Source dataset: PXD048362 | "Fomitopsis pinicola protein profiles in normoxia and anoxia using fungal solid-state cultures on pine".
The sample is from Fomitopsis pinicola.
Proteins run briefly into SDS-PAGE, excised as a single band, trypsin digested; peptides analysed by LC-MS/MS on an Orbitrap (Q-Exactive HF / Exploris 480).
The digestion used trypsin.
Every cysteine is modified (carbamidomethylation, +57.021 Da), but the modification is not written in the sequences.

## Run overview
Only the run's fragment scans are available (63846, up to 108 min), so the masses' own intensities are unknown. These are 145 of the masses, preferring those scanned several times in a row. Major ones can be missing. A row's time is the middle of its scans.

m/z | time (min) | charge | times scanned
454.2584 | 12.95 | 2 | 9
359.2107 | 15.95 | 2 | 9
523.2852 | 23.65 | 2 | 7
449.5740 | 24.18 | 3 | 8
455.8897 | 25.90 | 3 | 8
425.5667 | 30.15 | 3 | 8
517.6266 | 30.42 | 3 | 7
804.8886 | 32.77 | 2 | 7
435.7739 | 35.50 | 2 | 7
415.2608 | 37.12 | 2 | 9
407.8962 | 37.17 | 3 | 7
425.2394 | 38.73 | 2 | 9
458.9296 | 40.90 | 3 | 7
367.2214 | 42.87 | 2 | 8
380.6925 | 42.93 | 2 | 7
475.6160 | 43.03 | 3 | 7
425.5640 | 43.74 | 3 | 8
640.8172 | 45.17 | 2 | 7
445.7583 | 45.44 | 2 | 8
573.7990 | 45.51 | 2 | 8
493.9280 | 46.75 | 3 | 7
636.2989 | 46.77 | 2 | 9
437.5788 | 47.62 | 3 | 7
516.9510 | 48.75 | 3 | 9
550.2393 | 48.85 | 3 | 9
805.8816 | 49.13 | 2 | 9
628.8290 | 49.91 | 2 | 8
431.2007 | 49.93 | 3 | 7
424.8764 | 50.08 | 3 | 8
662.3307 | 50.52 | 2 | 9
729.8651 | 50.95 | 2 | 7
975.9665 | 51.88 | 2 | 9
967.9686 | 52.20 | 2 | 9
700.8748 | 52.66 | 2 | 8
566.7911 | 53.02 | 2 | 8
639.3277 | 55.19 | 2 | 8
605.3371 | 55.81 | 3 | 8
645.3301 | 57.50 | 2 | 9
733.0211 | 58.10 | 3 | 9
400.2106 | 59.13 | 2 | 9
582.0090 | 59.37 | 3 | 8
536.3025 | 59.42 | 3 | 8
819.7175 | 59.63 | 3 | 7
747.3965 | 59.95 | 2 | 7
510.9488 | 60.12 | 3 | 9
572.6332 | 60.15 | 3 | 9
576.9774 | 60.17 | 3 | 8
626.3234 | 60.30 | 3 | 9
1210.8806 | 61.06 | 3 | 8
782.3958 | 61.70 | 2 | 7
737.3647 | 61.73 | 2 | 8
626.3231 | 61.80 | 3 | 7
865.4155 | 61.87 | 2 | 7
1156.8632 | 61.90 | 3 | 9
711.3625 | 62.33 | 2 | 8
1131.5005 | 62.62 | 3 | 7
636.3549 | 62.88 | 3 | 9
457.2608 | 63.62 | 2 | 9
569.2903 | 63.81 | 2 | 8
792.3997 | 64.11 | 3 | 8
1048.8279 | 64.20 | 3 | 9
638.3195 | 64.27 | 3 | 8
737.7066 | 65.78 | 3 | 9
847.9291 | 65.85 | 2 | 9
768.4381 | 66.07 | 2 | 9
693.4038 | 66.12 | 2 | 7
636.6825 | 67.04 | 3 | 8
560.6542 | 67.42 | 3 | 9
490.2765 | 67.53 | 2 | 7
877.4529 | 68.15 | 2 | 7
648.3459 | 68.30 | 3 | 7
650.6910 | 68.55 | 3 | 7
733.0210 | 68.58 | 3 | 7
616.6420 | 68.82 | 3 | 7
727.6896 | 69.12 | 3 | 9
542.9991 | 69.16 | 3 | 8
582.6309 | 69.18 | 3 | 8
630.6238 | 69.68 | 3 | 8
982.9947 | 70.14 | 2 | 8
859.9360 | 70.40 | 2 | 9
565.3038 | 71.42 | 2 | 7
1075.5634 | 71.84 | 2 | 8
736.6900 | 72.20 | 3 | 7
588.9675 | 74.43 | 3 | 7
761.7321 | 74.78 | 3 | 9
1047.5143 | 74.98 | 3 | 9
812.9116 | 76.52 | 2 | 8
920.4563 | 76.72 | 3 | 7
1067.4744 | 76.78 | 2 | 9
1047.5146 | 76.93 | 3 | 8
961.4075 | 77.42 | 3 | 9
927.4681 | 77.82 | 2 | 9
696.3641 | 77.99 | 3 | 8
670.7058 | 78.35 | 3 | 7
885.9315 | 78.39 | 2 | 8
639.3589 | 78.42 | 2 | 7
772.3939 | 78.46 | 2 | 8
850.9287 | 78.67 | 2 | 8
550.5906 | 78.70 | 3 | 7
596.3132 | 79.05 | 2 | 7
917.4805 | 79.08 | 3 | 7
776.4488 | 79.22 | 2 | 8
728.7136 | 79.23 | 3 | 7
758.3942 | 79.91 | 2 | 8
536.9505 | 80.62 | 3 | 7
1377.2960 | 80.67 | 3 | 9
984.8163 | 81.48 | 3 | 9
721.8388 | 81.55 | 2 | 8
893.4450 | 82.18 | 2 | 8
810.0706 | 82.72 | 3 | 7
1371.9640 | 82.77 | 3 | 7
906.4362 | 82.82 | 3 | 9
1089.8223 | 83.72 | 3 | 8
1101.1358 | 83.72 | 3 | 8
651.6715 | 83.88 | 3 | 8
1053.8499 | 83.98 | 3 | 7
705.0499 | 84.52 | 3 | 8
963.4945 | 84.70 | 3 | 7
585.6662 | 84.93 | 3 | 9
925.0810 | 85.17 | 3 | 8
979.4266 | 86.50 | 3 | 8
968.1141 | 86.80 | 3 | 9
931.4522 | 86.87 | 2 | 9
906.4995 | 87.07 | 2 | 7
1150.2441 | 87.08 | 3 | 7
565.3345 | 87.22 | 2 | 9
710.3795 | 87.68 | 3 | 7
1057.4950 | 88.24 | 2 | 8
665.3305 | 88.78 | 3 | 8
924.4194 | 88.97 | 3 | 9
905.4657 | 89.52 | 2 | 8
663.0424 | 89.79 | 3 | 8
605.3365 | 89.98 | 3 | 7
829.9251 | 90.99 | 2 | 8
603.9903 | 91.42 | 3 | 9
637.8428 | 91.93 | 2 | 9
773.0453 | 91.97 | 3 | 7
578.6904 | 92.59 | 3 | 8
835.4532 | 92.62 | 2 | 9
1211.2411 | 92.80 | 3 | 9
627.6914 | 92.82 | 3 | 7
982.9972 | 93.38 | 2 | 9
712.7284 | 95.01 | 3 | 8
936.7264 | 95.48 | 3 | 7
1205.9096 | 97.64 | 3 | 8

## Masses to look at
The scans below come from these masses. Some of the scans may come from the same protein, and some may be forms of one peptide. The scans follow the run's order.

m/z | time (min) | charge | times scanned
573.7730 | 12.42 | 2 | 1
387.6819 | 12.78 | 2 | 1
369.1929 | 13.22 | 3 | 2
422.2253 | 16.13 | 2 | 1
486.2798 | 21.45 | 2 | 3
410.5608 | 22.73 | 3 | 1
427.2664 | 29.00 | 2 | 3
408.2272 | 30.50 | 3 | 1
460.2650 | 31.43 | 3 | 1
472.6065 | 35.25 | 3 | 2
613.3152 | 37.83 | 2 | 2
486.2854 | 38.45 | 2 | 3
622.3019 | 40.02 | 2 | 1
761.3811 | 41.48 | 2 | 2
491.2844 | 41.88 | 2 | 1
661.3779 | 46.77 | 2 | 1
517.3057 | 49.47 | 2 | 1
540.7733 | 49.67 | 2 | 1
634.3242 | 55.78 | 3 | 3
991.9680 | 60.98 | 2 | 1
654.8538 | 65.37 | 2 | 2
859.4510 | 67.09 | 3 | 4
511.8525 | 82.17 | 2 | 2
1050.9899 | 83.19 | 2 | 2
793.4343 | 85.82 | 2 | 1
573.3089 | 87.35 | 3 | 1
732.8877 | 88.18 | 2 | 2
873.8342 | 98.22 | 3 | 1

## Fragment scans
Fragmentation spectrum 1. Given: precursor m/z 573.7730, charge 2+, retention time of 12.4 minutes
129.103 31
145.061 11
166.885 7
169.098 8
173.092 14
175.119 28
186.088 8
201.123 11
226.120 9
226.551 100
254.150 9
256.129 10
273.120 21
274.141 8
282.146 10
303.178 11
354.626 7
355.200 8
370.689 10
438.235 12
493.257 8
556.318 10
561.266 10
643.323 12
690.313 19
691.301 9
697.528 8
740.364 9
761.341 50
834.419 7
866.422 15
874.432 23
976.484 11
Likeliest peptide: SGQLAEEEQR
Est. probability: 99%
Protein: Cytochrome P450 (FOMPIDRAFT_91063, S8FNY4, Fomitopsis schrenkii)
Fragment annotation: {"145.061": "b2", "175.119": "y1", "273.120": "b3", "303.178": "y2", "561.266": "y4", "690.313": "y5", "761.341": "y6", "874.432": "y7"}

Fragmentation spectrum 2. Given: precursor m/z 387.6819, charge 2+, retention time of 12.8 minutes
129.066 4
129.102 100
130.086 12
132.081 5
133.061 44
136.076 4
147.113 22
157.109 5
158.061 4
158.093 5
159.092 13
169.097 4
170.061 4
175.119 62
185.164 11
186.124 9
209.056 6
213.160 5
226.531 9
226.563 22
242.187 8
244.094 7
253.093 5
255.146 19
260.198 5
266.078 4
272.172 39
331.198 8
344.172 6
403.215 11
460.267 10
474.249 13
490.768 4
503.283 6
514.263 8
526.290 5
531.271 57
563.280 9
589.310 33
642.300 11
Likeliest peptide: DQGAMPR
Est. probability: 99%
Protein: Protein PNS1 (FOMPIDRAFT_1153435, S8DKN4, Fomitopsis schrenkii)
Fragment annotation: {"157.109": "y1-H2O", "158.093": "y1-NH3", "175.119": "y1", "244.094": "b2", "255.146": "y2-NH3", "272.172": "y2", "403.215": "y3", "474.249": "y4", "531.271": "y5", "642.300": "y6-NH3"}

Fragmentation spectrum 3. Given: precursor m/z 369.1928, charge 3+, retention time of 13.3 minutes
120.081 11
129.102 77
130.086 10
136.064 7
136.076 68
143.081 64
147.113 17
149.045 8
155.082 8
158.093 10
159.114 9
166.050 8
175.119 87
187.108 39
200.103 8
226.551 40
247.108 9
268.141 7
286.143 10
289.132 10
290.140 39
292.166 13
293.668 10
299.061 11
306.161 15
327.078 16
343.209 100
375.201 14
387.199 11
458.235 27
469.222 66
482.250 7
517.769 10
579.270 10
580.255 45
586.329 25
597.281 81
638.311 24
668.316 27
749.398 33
Likeliest peptide: AADVYKDPAR
Est. probability: 99%
Protein: NAD-binding protein (FOMPIDRAFT_162356, S8DWL2, Fomitopsis schrenkii)
Fragment annotation: {"136.076": "imm. Y", "143.081": "b2", "158.093": "y1-NH3", "175.119": "y1", "292.166": "YK internal", "293.668": "y5++", "343.209": "y3", "375.201": "y6++", "458.235": "y4", "482.250": "y8++", "517.769": "y9++", "586.329": "y5", "749.398": "y6"}

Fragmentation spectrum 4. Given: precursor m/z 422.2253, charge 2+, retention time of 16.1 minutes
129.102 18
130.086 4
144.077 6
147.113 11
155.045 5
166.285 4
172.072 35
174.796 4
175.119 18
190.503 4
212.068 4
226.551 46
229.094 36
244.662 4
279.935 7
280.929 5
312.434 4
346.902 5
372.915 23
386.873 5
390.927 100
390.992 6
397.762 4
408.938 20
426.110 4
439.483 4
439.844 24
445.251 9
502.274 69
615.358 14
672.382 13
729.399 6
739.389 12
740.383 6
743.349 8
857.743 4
Likeliest peptide: NGGLGGGVGR
Est. probability: 99%
Protein: Protein PNS1 (FOMPIDRAFT_1153435, S8DKN4, Fomitopsis schrenkii)
Fragment annotation: {"144.077": "a2", "155.045": "b2-NH3", "172.072": "b2", "175.119": "y1", "212.068": "b3-NH3", "229.094": "b3", "445.251": "y5", "502.274": "y6", "615.358": "y7", "672.382": "y8", "729.399": "y9"}

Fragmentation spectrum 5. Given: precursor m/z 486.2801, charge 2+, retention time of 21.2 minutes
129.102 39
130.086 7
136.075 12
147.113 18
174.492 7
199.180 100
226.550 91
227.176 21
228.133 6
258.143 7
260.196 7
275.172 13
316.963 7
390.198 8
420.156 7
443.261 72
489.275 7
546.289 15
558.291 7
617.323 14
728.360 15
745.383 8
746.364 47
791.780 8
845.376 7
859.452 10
Likeliest peptide: LLQAGVDQK
Est. probability: 99%
Protein: Structural maintenance of chromosomes protein (FOMPIDRAFT_1038255, S8F320, Fomitopsis schrenkii)
Fragment annotation: {"129.102": "y1-H2O", "130.086": "y1-NH3", "147.113": "y1", "199.180": "a2", "227.176": "b2", "228.133": "AGV internal", "258.143": "y2-NH3", "275.172": "y2", "390.198": "y3", "546.289": "y5", "617.323": "y6", "728.360": "y7-NH3", "745.383": "y7"}
Probable second peptide in the scan: LLSTDPGAAK, charge 2, m/z 486.77; its peaks: y5 443.261, y6 558.291, y8 746.364, y9 859.452

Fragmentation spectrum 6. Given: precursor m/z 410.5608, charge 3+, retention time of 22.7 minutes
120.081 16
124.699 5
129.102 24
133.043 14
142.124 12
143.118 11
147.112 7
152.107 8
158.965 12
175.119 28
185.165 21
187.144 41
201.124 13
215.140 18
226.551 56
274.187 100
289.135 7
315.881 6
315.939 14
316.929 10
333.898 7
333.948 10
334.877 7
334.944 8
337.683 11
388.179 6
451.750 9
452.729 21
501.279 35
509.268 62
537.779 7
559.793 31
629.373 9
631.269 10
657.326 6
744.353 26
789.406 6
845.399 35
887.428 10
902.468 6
Likeliest peptide: VIDLCKPTQR
Est. probability: 99%
Protein: Structural maintenance of chromosomes protein (FOMPIDRAFT_1038255, S8F320, Fomitopsis schrenkii)
Fragment annotation: {"133.043": "imm. C(cam)", "175.119": "y1", "185.165": "a2", "451.750": "y7++", "501.279": "y4", "629.373": "y5", "789.406": "y6"}

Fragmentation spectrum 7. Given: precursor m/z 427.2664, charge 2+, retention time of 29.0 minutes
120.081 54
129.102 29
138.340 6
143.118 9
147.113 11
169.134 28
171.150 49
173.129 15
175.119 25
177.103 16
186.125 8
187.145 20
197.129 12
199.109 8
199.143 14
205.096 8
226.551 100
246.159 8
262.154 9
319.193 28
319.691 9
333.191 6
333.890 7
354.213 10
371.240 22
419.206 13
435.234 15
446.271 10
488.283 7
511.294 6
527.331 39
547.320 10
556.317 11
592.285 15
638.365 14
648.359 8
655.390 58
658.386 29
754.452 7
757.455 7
Likeliest peptide: VVQGVPRV
Est. probability: 98%
Protein: Protein PNS1 (FOMPIDRAFT_1153435, S8DKN4, Fomitopsis schrenkii)
Fragment annotation: {"171.150": "a2", "199.143": "b2", "319.691": "y6-NH3++", "354.213": "y3-NH3", "371.240": "y3", "527.331": "y5", "638.365": "y6-NH3", "655.390": "y6", "754.452": "y7"}

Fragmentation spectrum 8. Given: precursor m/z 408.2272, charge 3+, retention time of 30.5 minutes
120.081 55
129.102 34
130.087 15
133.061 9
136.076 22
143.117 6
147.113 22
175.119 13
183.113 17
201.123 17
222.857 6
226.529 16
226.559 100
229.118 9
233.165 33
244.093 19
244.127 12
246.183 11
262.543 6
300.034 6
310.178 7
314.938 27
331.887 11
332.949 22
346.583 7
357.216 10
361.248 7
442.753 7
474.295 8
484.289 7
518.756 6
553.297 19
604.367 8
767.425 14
Likeliest peptide: IDQVYKDLTK
Est. probability: 90%
Protein: Structural maintenance of chromosomes protein (FOMPIDRAFT_1038255, S8F320, Fomitopsis schrenkii)
Fragment annotation: {"129.102": "y1-H2O", "130.087": "y1-NH3", "136.076": "imm. Y", "147.113": "y1", "201.123": "a2", "229.118": "b2", "361.248": "y3", "604.367": "y5", "767.425": "y6"}

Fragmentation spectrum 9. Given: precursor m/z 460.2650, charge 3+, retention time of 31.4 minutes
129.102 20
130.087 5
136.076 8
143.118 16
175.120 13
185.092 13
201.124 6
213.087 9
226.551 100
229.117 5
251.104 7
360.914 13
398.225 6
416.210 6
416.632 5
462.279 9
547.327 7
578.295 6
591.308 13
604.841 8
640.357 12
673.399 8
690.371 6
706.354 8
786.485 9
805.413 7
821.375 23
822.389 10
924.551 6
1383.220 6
Likeliest peptide: VADGLHLLEQRK
Est. probability: 99%
Protein: NAD-binding protein (FOMPIDRAFT_159638, S8FUZ9, Fomitopsis schrenkii)
Fragment annotation: {"129.102": "y1-H2O", "130.087": "y1-NH3", "143.118": "a2", "462.279": "y7++", "547.327": "y9++", "604.841": "y10++", "640.357": "y11++", "673.399": "y5", "786.485": "y6"}

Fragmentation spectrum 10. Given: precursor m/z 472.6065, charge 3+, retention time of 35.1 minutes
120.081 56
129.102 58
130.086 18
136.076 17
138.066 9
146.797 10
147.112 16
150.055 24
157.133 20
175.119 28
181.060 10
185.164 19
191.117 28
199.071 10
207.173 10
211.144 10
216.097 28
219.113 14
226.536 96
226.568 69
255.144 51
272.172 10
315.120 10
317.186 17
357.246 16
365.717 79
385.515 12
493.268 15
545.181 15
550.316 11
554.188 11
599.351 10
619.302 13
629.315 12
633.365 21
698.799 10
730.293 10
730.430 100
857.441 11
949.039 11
Likeliest peptide: AFVIKEYAHPLK
Est. probability: 90%
Protein: NAD-binding protein (FOMPIDRAFT_159638, S8FUZ9, Fomitopsis schrenkii)
Fragment annotation: {"120.081": "imm. F", "129.102": "y1-H2O", "130.086": "y1-NH3", "136.076": "imm. Y", "147.112": "y1", "191.117": "a2", "219.113": "b2", "357.246": "y3", "493.268": "y8++", "599.351": "y10++", "857.441": "y7"}

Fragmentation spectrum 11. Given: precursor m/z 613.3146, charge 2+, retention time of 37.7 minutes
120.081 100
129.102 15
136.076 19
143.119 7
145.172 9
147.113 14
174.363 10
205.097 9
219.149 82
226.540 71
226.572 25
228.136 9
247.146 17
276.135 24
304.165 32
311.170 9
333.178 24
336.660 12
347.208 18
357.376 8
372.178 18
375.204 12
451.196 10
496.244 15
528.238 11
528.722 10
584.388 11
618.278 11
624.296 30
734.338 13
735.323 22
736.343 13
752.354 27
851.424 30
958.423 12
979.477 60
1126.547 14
Likeliest peptide: VFGAVQGAYADK
Est. probability: 99%
Protein: NAD-binding protein (FOMPIDRAFT_159638, S8FUZ9, Fomitopsis schrenkii)
Fragment annotation: {"120.081": "imm. F", "129.102": "y1-H2O", "136.076": "imm. Y", "147.113": "y1", "205.097": "FG internal", "219.149": "a2", "228.136": "VQ internal", "247.146": "b2", "276.135": "FGA internal", "304.165": "b3", "333.178": "y3", "347.208": "a4", "375.204": "b4", "496.244": "y4", "624.296": "y6", "734.338": "y7-H2O", "735.323": "y7-NH3", "752.354": "y7", "851.424": "y8", "979.477": "y10", "1126.547": "y11"}

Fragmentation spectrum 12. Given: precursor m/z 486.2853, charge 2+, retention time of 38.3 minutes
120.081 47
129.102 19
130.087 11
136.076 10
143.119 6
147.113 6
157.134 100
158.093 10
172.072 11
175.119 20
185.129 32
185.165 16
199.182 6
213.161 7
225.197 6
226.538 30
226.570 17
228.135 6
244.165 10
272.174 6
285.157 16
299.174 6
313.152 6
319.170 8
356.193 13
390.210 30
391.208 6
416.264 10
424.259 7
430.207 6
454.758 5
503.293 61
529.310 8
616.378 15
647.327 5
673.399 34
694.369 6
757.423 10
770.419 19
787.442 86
Likeliest peptide: AINGLLASGR
Est. probability: 99%
Protein: NAD-binding protein (FOMPIDRAFT_159638, S8FUZ9, Fomitopsis schrenkii)
Fragment annotation: {"157.134": "a2", "158.093": "y1-NH3", "172.072": "NG internal", "175.119": "y1", "185.129": "b2", "228.135": "IN internal", "285.157": "ING internal", "299.174": "b3", "319.170": "y3", "356.193": "b4", "390.210": "y4", "503.293": "y5", "616.378": "y6", "673.399": "y7", "770.419": "y8-NH3", "787.442": "y8"}

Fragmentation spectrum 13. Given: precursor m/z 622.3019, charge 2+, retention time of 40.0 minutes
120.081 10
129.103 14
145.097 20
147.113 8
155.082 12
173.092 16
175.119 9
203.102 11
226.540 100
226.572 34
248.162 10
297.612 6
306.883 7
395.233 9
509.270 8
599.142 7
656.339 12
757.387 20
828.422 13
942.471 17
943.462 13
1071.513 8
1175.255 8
Likeliest peptide: ATENATFNFTK
Est. probability: 99%
Protein: Structural maintenance of chromosomes protein (FOMPIDRAFT_1038255, S8F320, Fomitopsis schrenkii)
Fragment annotation: {"120.081": "imm. F", "129.103": "y1-H2O", "145.097": "a2", "147.113": "y1", "155.082": "b2-H2O", "173.092": "b2", "248.162": "y2", "395.233": "y3", "509.270": "y4", "656.339": "y5", "757.387": "y6", "828.422": "y7", "942.471": "y8", "1071.513": "y9"}

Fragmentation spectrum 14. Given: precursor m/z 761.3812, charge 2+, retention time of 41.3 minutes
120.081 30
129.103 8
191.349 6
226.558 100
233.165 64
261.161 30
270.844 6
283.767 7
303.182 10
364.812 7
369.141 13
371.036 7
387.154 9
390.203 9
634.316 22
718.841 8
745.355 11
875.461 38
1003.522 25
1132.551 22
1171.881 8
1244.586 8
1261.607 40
Likeliest peptide: FIEEQLQTTEQR
Est. probability: 99%
Protein: Structural maintenance of chromosomes protein (FOMPIDRAFT_1038255, S8F320, Fomitopsis schrenkii)
Fragment annotation: {"120.081": "imm. F", "233.165": "a2", "261.161": "b2", "303.182": "y2", "369.141": "EEQ-H2O internal", "387.154": "EEQ internal", "390.203": "b3", "634.316": "y5", "745.355": "y6-NH3", "875.461": "y7", "1003.522": "y8", "1132.551": "y9", "1244.586": "y10-NH3", "1261.607": "y10"}

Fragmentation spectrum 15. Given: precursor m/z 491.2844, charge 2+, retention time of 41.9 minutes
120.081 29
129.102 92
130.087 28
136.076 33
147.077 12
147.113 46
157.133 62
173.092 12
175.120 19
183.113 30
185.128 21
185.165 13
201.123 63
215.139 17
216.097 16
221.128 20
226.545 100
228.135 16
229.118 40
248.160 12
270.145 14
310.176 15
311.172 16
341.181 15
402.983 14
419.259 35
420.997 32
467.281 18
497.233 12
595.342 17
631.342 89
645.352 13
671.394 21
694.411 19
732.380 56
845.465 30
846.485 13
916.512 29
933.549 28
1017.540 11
Likeliest peptide: SSIVYAITK
Est. probability: 98%
Protein: Mitochondrial presequence protease (FOMPIDRAFT_1028257, S8EFR6, Fomitopsis schrenkii)
Fragment annotation: {"129.102": "y1-H2O", "130.087": "y1-NH3", "136.076": "imm. Y", "147.077": "a2", "147.113": "y1", "248.160": "y2", "270.145": "b3-H2O", "595.342": "y5", "694.411": "y6"}

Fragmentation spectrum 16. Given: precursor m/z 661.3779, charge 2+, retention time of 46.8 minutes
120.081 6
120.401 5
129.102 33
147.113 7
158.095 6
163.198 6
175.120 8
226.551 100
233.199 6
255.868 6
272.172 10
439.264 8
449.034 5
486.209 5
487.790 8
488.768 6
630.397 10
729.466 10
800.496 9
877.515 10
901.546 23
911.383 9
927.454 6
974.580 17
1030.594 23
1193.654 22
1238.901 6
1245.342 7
Likeliest peptide: KYETAVSVVLGR
Est. probability: 99%
Protein: Structural maintenance of chromosomes protein (FOMPIDRAFT_1038255, S8F320, Fomitopsis schrenkii)
Fragment annotation: {"158.095": "y1-NH3", "175.120": "y1", "630.397": "y6", "729.466": "y7", "800.496": "y8", "901.546": "y9", "1030.594": "y10", "1193.654": "y11"}

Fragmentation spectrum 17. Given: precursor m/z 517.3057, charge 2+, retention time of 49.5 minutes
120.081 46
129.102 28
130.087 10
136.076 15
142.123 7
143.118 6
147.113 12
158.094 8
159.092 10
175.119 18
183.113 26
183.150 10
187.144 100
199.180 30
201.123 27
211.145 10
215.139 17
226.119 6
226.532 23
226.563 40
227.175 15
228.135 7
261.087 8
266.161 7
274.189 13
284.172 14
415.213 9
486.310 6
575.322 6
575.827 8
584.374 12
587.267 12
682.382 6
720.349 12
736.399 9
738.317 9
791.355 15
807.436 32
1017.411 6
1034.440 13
Likeliest peptide: LLAYSPTLR
Est. probability: 99%
Protein: Pkinase-domain-containing protein (FOMPIDRAFT_1136959, S8DNV3, Fomitopsis schrenkii)
Fragment annotation: {"136.076": "imm. Y", "158.094": "y1-NH3", "175.119": "y1", "199.180": "a2", "227.175": "b2", "736.399": "y6", "807.436": "y7"}

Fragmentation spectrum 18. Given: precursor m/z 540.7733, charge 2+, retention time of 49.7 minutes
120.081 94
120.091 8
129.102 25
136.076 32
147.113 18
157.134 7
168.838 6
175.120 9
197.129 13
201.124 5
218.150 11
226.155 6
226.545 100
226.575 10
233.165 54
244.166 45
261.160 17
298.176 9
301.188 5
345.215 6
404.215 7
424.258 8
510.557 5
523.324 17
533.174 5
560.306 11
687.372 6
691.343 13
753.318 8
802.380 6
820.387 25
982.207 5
Likeliest peptide: FLEMGVADAK
Est. probability: 99%
Protein: Cytochrome P450 (FOMPIDRAFT_91063, S8FNY4, Fomitopsis schrenkii)
Fragment annotation: {"120.081": "imm. F", "129.102": "y1-H2O", "147.113": "y1", "201.124": "y2-NH3", "218.150": "y2", "233.165": "a2", "261.160": "b2", "404.215": "y4", "560.306": "y6", "691.343": "y7", "802.380": "y8-H2O", "820.387": "y8"}

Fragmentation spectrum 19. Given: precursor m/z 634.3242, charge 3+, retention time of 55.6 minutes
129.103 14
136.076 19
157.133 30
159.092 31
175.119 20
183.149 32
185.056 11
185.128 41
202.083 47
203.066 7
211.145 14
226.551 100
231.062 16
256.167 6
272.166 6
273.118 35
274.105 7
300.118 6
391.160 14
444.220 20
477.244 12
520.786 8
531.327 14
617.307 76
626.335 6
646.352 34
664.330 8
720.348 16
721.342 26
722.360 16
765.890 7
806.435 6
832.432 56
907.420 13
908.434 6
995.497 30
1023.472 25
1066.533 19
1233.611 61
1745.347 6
Likeliest peptide: IAADSPIPIGCSFKPGDR
Est. probability: 90%
Protein: NAD-binding protein (FOMPIDRAFT_159638, S8FUZ9, Fomitopsis schrenkii)
Fragment annotation: {"157.133": "a2", "175.119": "y1", "185.128": "b2", "256.167": "b3", "273.118": "y2-NH3", "274.105": "ADS internal", "300.118": "DSP internal", "444.220": "y4", "617.307": "y11++", "765.890": "y14++", "1023.472": "y9", "1233.611": "y11"}

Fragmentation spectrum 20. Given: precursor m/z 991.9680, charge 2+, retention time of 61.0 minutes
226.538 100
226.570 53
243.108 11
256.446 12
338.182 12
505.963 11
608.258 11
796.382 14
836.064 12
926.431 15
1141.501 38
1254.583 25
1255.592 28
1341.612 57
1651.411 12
Likeliest peptide: ATQNNLSLSEESLEEYR
Est. probability: 90%
Protein: Structural maintenance of chromosomes protein (FOMPIDRAFT_1038255, S8F320, Fomitopsis schrenkii)
Fragment annotation: {"338.182": "y2", "796.382": "y6", "1141.501": "y9", "1254.583": "y10", "1255.592": "y10 M+1", "1341.612": "y11"}

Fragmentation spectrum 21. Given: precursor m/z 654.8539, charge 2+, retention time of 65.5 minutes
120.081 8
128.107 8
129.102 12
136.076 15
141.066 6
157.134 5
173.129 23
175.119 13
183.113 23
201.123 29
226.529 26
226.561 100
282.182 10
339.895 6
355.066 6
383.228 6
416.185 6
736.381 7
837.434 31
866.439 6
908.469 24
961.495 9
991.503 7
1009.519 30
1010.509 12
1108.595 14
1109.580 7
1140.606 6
Likeliest peptide: no confident match

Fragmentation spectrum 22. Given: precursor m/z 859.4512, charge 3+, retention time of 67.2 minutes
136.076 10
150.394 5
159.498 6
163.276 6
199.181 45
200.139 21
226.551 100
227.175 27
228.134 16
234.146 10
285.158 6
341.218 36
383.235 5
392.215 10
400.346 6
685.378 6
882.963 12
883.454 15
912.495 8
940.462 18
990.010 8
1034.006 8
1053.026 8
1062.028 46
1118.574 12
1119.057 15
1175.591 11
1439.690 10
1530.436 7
Likeliest peptide: IINIGSVDGLRPPPQETYAYSASK
Est. probability: 90%
Protein: NAD-binding protein (FOMPIDRAFT_162356, S8DWL2, Fomitopsis schrenkii)
Fragment annotation: {"136.076": "imm. Y", "199.181": "a2", "200.139": "IN-CO internal", "227.175": "b2", "228.134": "IN internal", "234.146": "y2", "285.158": "NIG internal", "341.218": "b3", "392.215": "y4", "882.963": "y16++", "940.462": "y17++", "990.010": "y18++", "1053.026": "y20-H2O++", "1062.028": "y20++", "1118.574": "y21++", "1175.591": "y22++"}

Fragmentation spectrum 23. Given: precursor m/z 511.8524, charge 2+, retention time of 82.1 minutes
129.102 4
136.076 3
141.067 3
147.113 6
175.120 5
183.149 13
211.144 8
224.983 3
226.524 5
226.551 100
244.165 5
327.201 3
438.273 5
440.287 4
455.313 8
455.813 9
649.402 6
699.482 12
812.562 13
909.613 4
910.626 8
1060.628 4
Likeliest peptide: LPLNLVLLK
Est. probability: 95%
Protein: NAD-binding protein (FOMPIDRAFT_159638, S8FUZ9, Fomitopsis schrenkii)
Fragment annotation: {"129.102": "y1-H2O", "147.113": "y1", "183.149": "a2", "211.144": "b2", "327.201": "NLV internal", "438.273": "b4", "440.287": "LNLV internal", "455.313": "y8++", "455.813": "y8++ M+1", "699.482": "y6", "812.562": "y7", "909.613": "y8"}

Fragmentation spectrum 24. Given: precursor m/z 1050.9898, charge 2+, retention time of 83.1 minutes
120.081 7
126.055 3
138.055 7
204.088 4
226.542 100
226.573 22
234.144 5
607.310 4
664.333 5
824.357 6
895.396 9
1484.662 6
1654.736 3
Likeliest peptide: LGFEGITCNTLACGPFESK
Est. probability: 90%
Protein: NAD-binding protein (FOMPIDRAFT_162356, S8DWL2, Fomitopsis schrenkii)
Fragment annotation: {"120.081": "imm. F", "234.144": "y2", "607.310": "y5", "664.333": "y6", "824.357": "y7", "895.396": "y8", "1484.662": "y13", "1654.736": "y15"}

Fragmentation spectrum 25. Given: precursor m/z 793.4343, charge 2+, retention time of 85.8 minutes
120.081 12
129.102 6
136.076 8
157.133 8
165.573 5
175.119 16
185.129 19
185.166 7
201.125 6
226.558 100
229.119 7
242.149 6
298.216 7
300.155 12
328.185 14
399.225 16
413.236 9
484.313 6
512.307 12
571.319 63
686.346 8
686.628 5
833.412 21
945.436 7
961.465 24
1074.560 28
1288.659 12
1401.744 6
Likeliest peptide: LAIDVIQFDPAVER
Est. probability: 99%
Protein: Structural maintenance of chromosomes protein (FOMPIDRAFT_1038255, S8F320, Fomitopsis schrenkii)
Fragment annotation: {"120.081": "imm. F", "157.133": "a2", "175.119": "y1", "185.129": "b2", "201.125": "ID-CO internal", "229.119": "ID internal", "242.149": "IQ internal", "298.216": "b3", "300.155": "AID internal", "328.185": "IDV internal", "399.225": "AIDV internal", "413.236": "b4", "484.313": "a5", "512.307": "b5", "571.319": "y5", "686.346": "y6", "833.412": "y7", "961.465": "y8", "1074.560": "y9", "1288.659": "y11", "1401.744": "y12"}

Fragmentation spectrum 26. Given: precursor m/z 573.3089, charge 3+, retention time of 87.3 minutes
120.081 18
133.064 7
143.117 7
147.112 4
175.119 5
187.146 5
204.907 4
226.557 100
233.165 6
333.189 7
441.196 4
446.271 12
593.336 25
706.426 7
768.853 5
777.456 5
Likeliest peptide: IGTPEDVTGAAIFLASR
Est. probability: 90%
Protein: NAD-binding protein (FOMPIDRAFT_162356, S8DWL2, Fomitopsis schrenkii)
Fragment annotation: {"120.081": "imm. F", "143.117": "a2", "175.119": "y1", "333.189": "y3", "441.196": "PEDV internal", "446.271": "y4", "593.336": "y5", "706.426": "y6", "777.456": "y7"}

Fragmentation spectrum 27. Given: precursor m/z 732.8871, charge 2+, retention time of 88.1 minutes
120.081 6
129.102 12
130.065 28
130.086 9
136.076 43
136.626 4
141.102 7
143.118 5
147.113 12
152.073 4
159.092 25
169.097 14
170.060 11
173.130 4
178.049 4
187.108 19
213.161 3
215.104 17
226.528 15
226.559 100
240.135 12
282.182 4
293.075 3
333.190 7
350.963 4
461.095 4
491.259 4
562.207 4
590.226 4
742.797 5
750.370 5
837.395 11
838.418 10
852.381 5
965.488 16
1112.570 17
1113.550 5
Likeliest peptide: APALFGMIASAYPR
Est. probability: 90%
Protein: Protein PNS1 (FOMPIDRAFT_1153435, S8DKN4, Fomitopsis schrenkii)
Fragment annotation: {"120.081": "imm. F", "136.076": "imm. Y", "141.102": "a2", "169.097": "b2", "240.135": "b3", "282.182": "PAL internal", "965.488": "y9", "1112.570": "y10"}

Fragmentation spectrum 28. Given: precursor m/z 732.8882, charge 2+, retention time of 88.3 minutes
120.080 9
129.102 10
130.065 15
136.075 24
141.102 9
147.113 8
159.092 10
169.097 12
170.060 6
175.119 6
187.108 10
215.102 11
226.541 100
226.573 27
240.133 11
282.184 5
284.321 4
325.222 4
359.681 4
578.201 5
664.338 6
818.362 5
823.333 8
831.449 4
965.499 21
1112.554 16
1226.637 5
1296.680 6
The same precursor as scan 27 and at about the same time. Shared peaks include scan 27's b2, b3, y9 and y10.
Likeliest peptide: APALFGMIASAYPR
Est. probability: 90%
Protein: Protein PNS1 (FOMPIDRAFT_1153435, S8DKN4, Fomitopsis schrenkii)
Fragment annotation: {"120.080": "imm. F", "136.075": "imm. Y", "141.102": "a2", "169.097": "b2", "175.119": "y1", "240.133": "b3", "282.184": "PAL internal", "664.338": "y6", "965.499": "y9", "1112.554": "y10", "1296.680": "y12"}

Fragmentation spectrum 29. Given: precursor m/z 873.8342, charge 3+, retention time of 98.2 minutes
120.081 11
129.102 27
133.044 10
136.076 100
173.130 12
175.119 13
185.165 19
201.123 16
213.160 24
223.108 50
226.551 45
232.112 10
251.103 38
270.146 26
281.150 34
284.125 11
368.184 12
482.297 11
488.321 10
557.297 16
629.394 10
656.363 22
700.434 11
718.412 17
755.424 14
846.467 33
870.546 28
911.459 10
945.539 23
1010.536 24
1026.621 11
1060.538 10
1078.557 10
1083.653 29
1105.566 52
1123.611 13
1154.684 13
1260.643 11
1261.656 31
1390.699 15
Likeliest peptide: AELKPGEWVLVTAAAGGVGIAAVQLAK
Est. probability: 90%
Protein: NAD-binding protein (FOMPIDRAFT_159638, S8FUZ9, Fomitopsis schrenkii)
Fragment annotation: {"129.102": "y1-H2O", "201.123": "y2-NH3", "629.394": "y6", "700.434": "y7", "870.546": "y9", "911.459": "b8", "1010.536": "b9", "1026.621": "y11", "1083.653": "y12", "1123.611": "b10", "1154.684": "y13"}

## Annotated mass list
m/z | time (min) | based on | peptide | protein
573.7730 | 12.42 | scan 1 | SGQLAEEEQR | Cytochrome P450 (S8FNY4)
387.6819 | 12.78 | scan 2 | DQGAMPR | Protein PNS1 (S8DKN4)
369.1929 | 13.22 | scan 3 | AADVYKDPAR | NAD-binding protein (S8DWL2)
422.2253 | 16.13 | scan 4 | NGGLGGGVGR | Protein PNS1 (S8DKN4)
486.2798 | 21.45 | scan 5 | LLQAGVDQK | Structural maintenance of chromosomes protein (S8F320)
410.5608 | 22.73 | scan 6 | VIDLCKPTQR | Structural maintenance of chromosomes protein (S8F320)
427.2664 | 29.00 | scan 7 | VVQGVPRV | Protein PNS1 (S8DKN4)
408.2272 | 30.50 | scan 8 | IDQVYKDLTK | Structural maintenance of chromosomes protein (S8F320)
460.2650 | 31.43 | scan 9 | VADGLHLLEQRK | NAD-binding protein (S8FUZ9)
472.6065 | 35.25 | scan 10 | AFVIKEYAHPLK | NAD-binding protein (S8FUZ9)
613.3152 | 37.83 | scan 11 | VFGAVQGAYADK | NAD-binding protein (S8FUZ9)
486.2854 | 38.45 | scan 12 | AINGLLASGR | NAD-binding protein (S8FUZ9)
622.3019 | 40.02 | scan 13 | ATENATFNFTK | Structural maintenance of chromosomes protein (S8F320)
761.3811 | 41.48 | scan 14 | FIEEQLQTTEQR | Structural maintenance of chromosomes protein (S8F320)
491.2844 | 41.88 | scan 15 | SSIVYAITK | Mitochondrial presequence protease (S8EFR6)
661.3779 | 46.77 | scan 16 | KYETAVSVVLGR | Structural maintenance of chromosomes protein (S8F320)
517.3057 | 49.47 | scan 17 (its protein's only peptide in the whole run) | LLAYSPTLR | Pkinase-domain-containing protein (S8DNV3) (rests on one peptide)
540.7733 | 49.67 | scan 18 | FLEMGVADAK | Cytochrome P450 (S8FNY4)
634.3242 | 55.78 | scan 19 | IAADSPIPIGCSFKPGDR | NAD-binding protein (S8FUZ9)
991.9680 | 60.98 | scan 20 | ATQNNLSLSEESLEEYR | Structural maintenance of chromosomes protein (S8F320)
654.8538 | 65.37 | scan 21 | not assigned | -
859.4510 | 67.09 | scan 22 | IINIGSVDGLRPPPQETYAYSASK | NAD-binding protein (S8DWL2)
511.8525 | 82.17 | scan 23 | LPLNLVLLK | NAD-binding protein (S8FUZ9)
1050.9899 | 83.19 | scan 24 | LGFEGITCNTLACGPFESK | NAD-binding protein (S8DWL2)
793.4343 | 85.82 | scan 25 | LAIDVIQFDPAVER | Structural maintenance of chromosomes protein (S8F320)
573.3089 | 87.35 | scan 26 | IGTPEDVTGAAIFLASR | NAD-binding protein (S8DWL2)
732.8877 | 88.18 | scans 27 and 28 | APALFGMIASAYPR | Protein PNS1 (S8DKN4)
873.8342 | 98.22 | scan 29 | AELKPGEWVLVTAAAGGVGIAAVQLAK | NAD-binding protein (S8FUZ9)

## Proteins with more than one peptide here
- Scans 1 and 18: 2 peptides of Cytochrome P450 (FOMPIDRAFT_91063, S8FNY4, Fomitopsis schrenkii). These scans cover residues 237-246 and 372-381 of its 474 residues.
- Scans 2, 4, 7, 27 and 28: 4 peptides of Protein PNS1 (FOMPIDRAFT_1153435, S8DKN4, Fomitopsis schrenkii). These scans cover residues 84-93, 291-297 and 489-510 of its 510 residues.
- Scans 3, 22, 24 and 26: 4 peptides of NAD-binding protein (FOMPIDRAFT_162356, S8DWL2, Fomitopsis schrenkii). These scans cover residues 148-181, 195-213 and 235-251 of its 280 residues.
- Scans 5, 6, 8, 13, 14, 16, 20 and 25: 8 peptides of Structural maintenance of chromosomes protein (FOMPIDRAFT_1038255, S8F320, Fomitopsis schrenkii). These scans cover residues 197-207, 376-392, 500-508, 534-555, 609-622, 835-846 and 1091-1100 of its 1238 residues.
- Scans 9, 10, 11, 12, 19, 23 and 29: 7 peptides of NAD-binding protein (FOMPIDRAFT_159638, S8FUZ9, Fomitopsis schrenkii). These scans cover residues 3-14, 70-99, 137-163, 248-256, 282-291 and 306-317 of its 337 residues.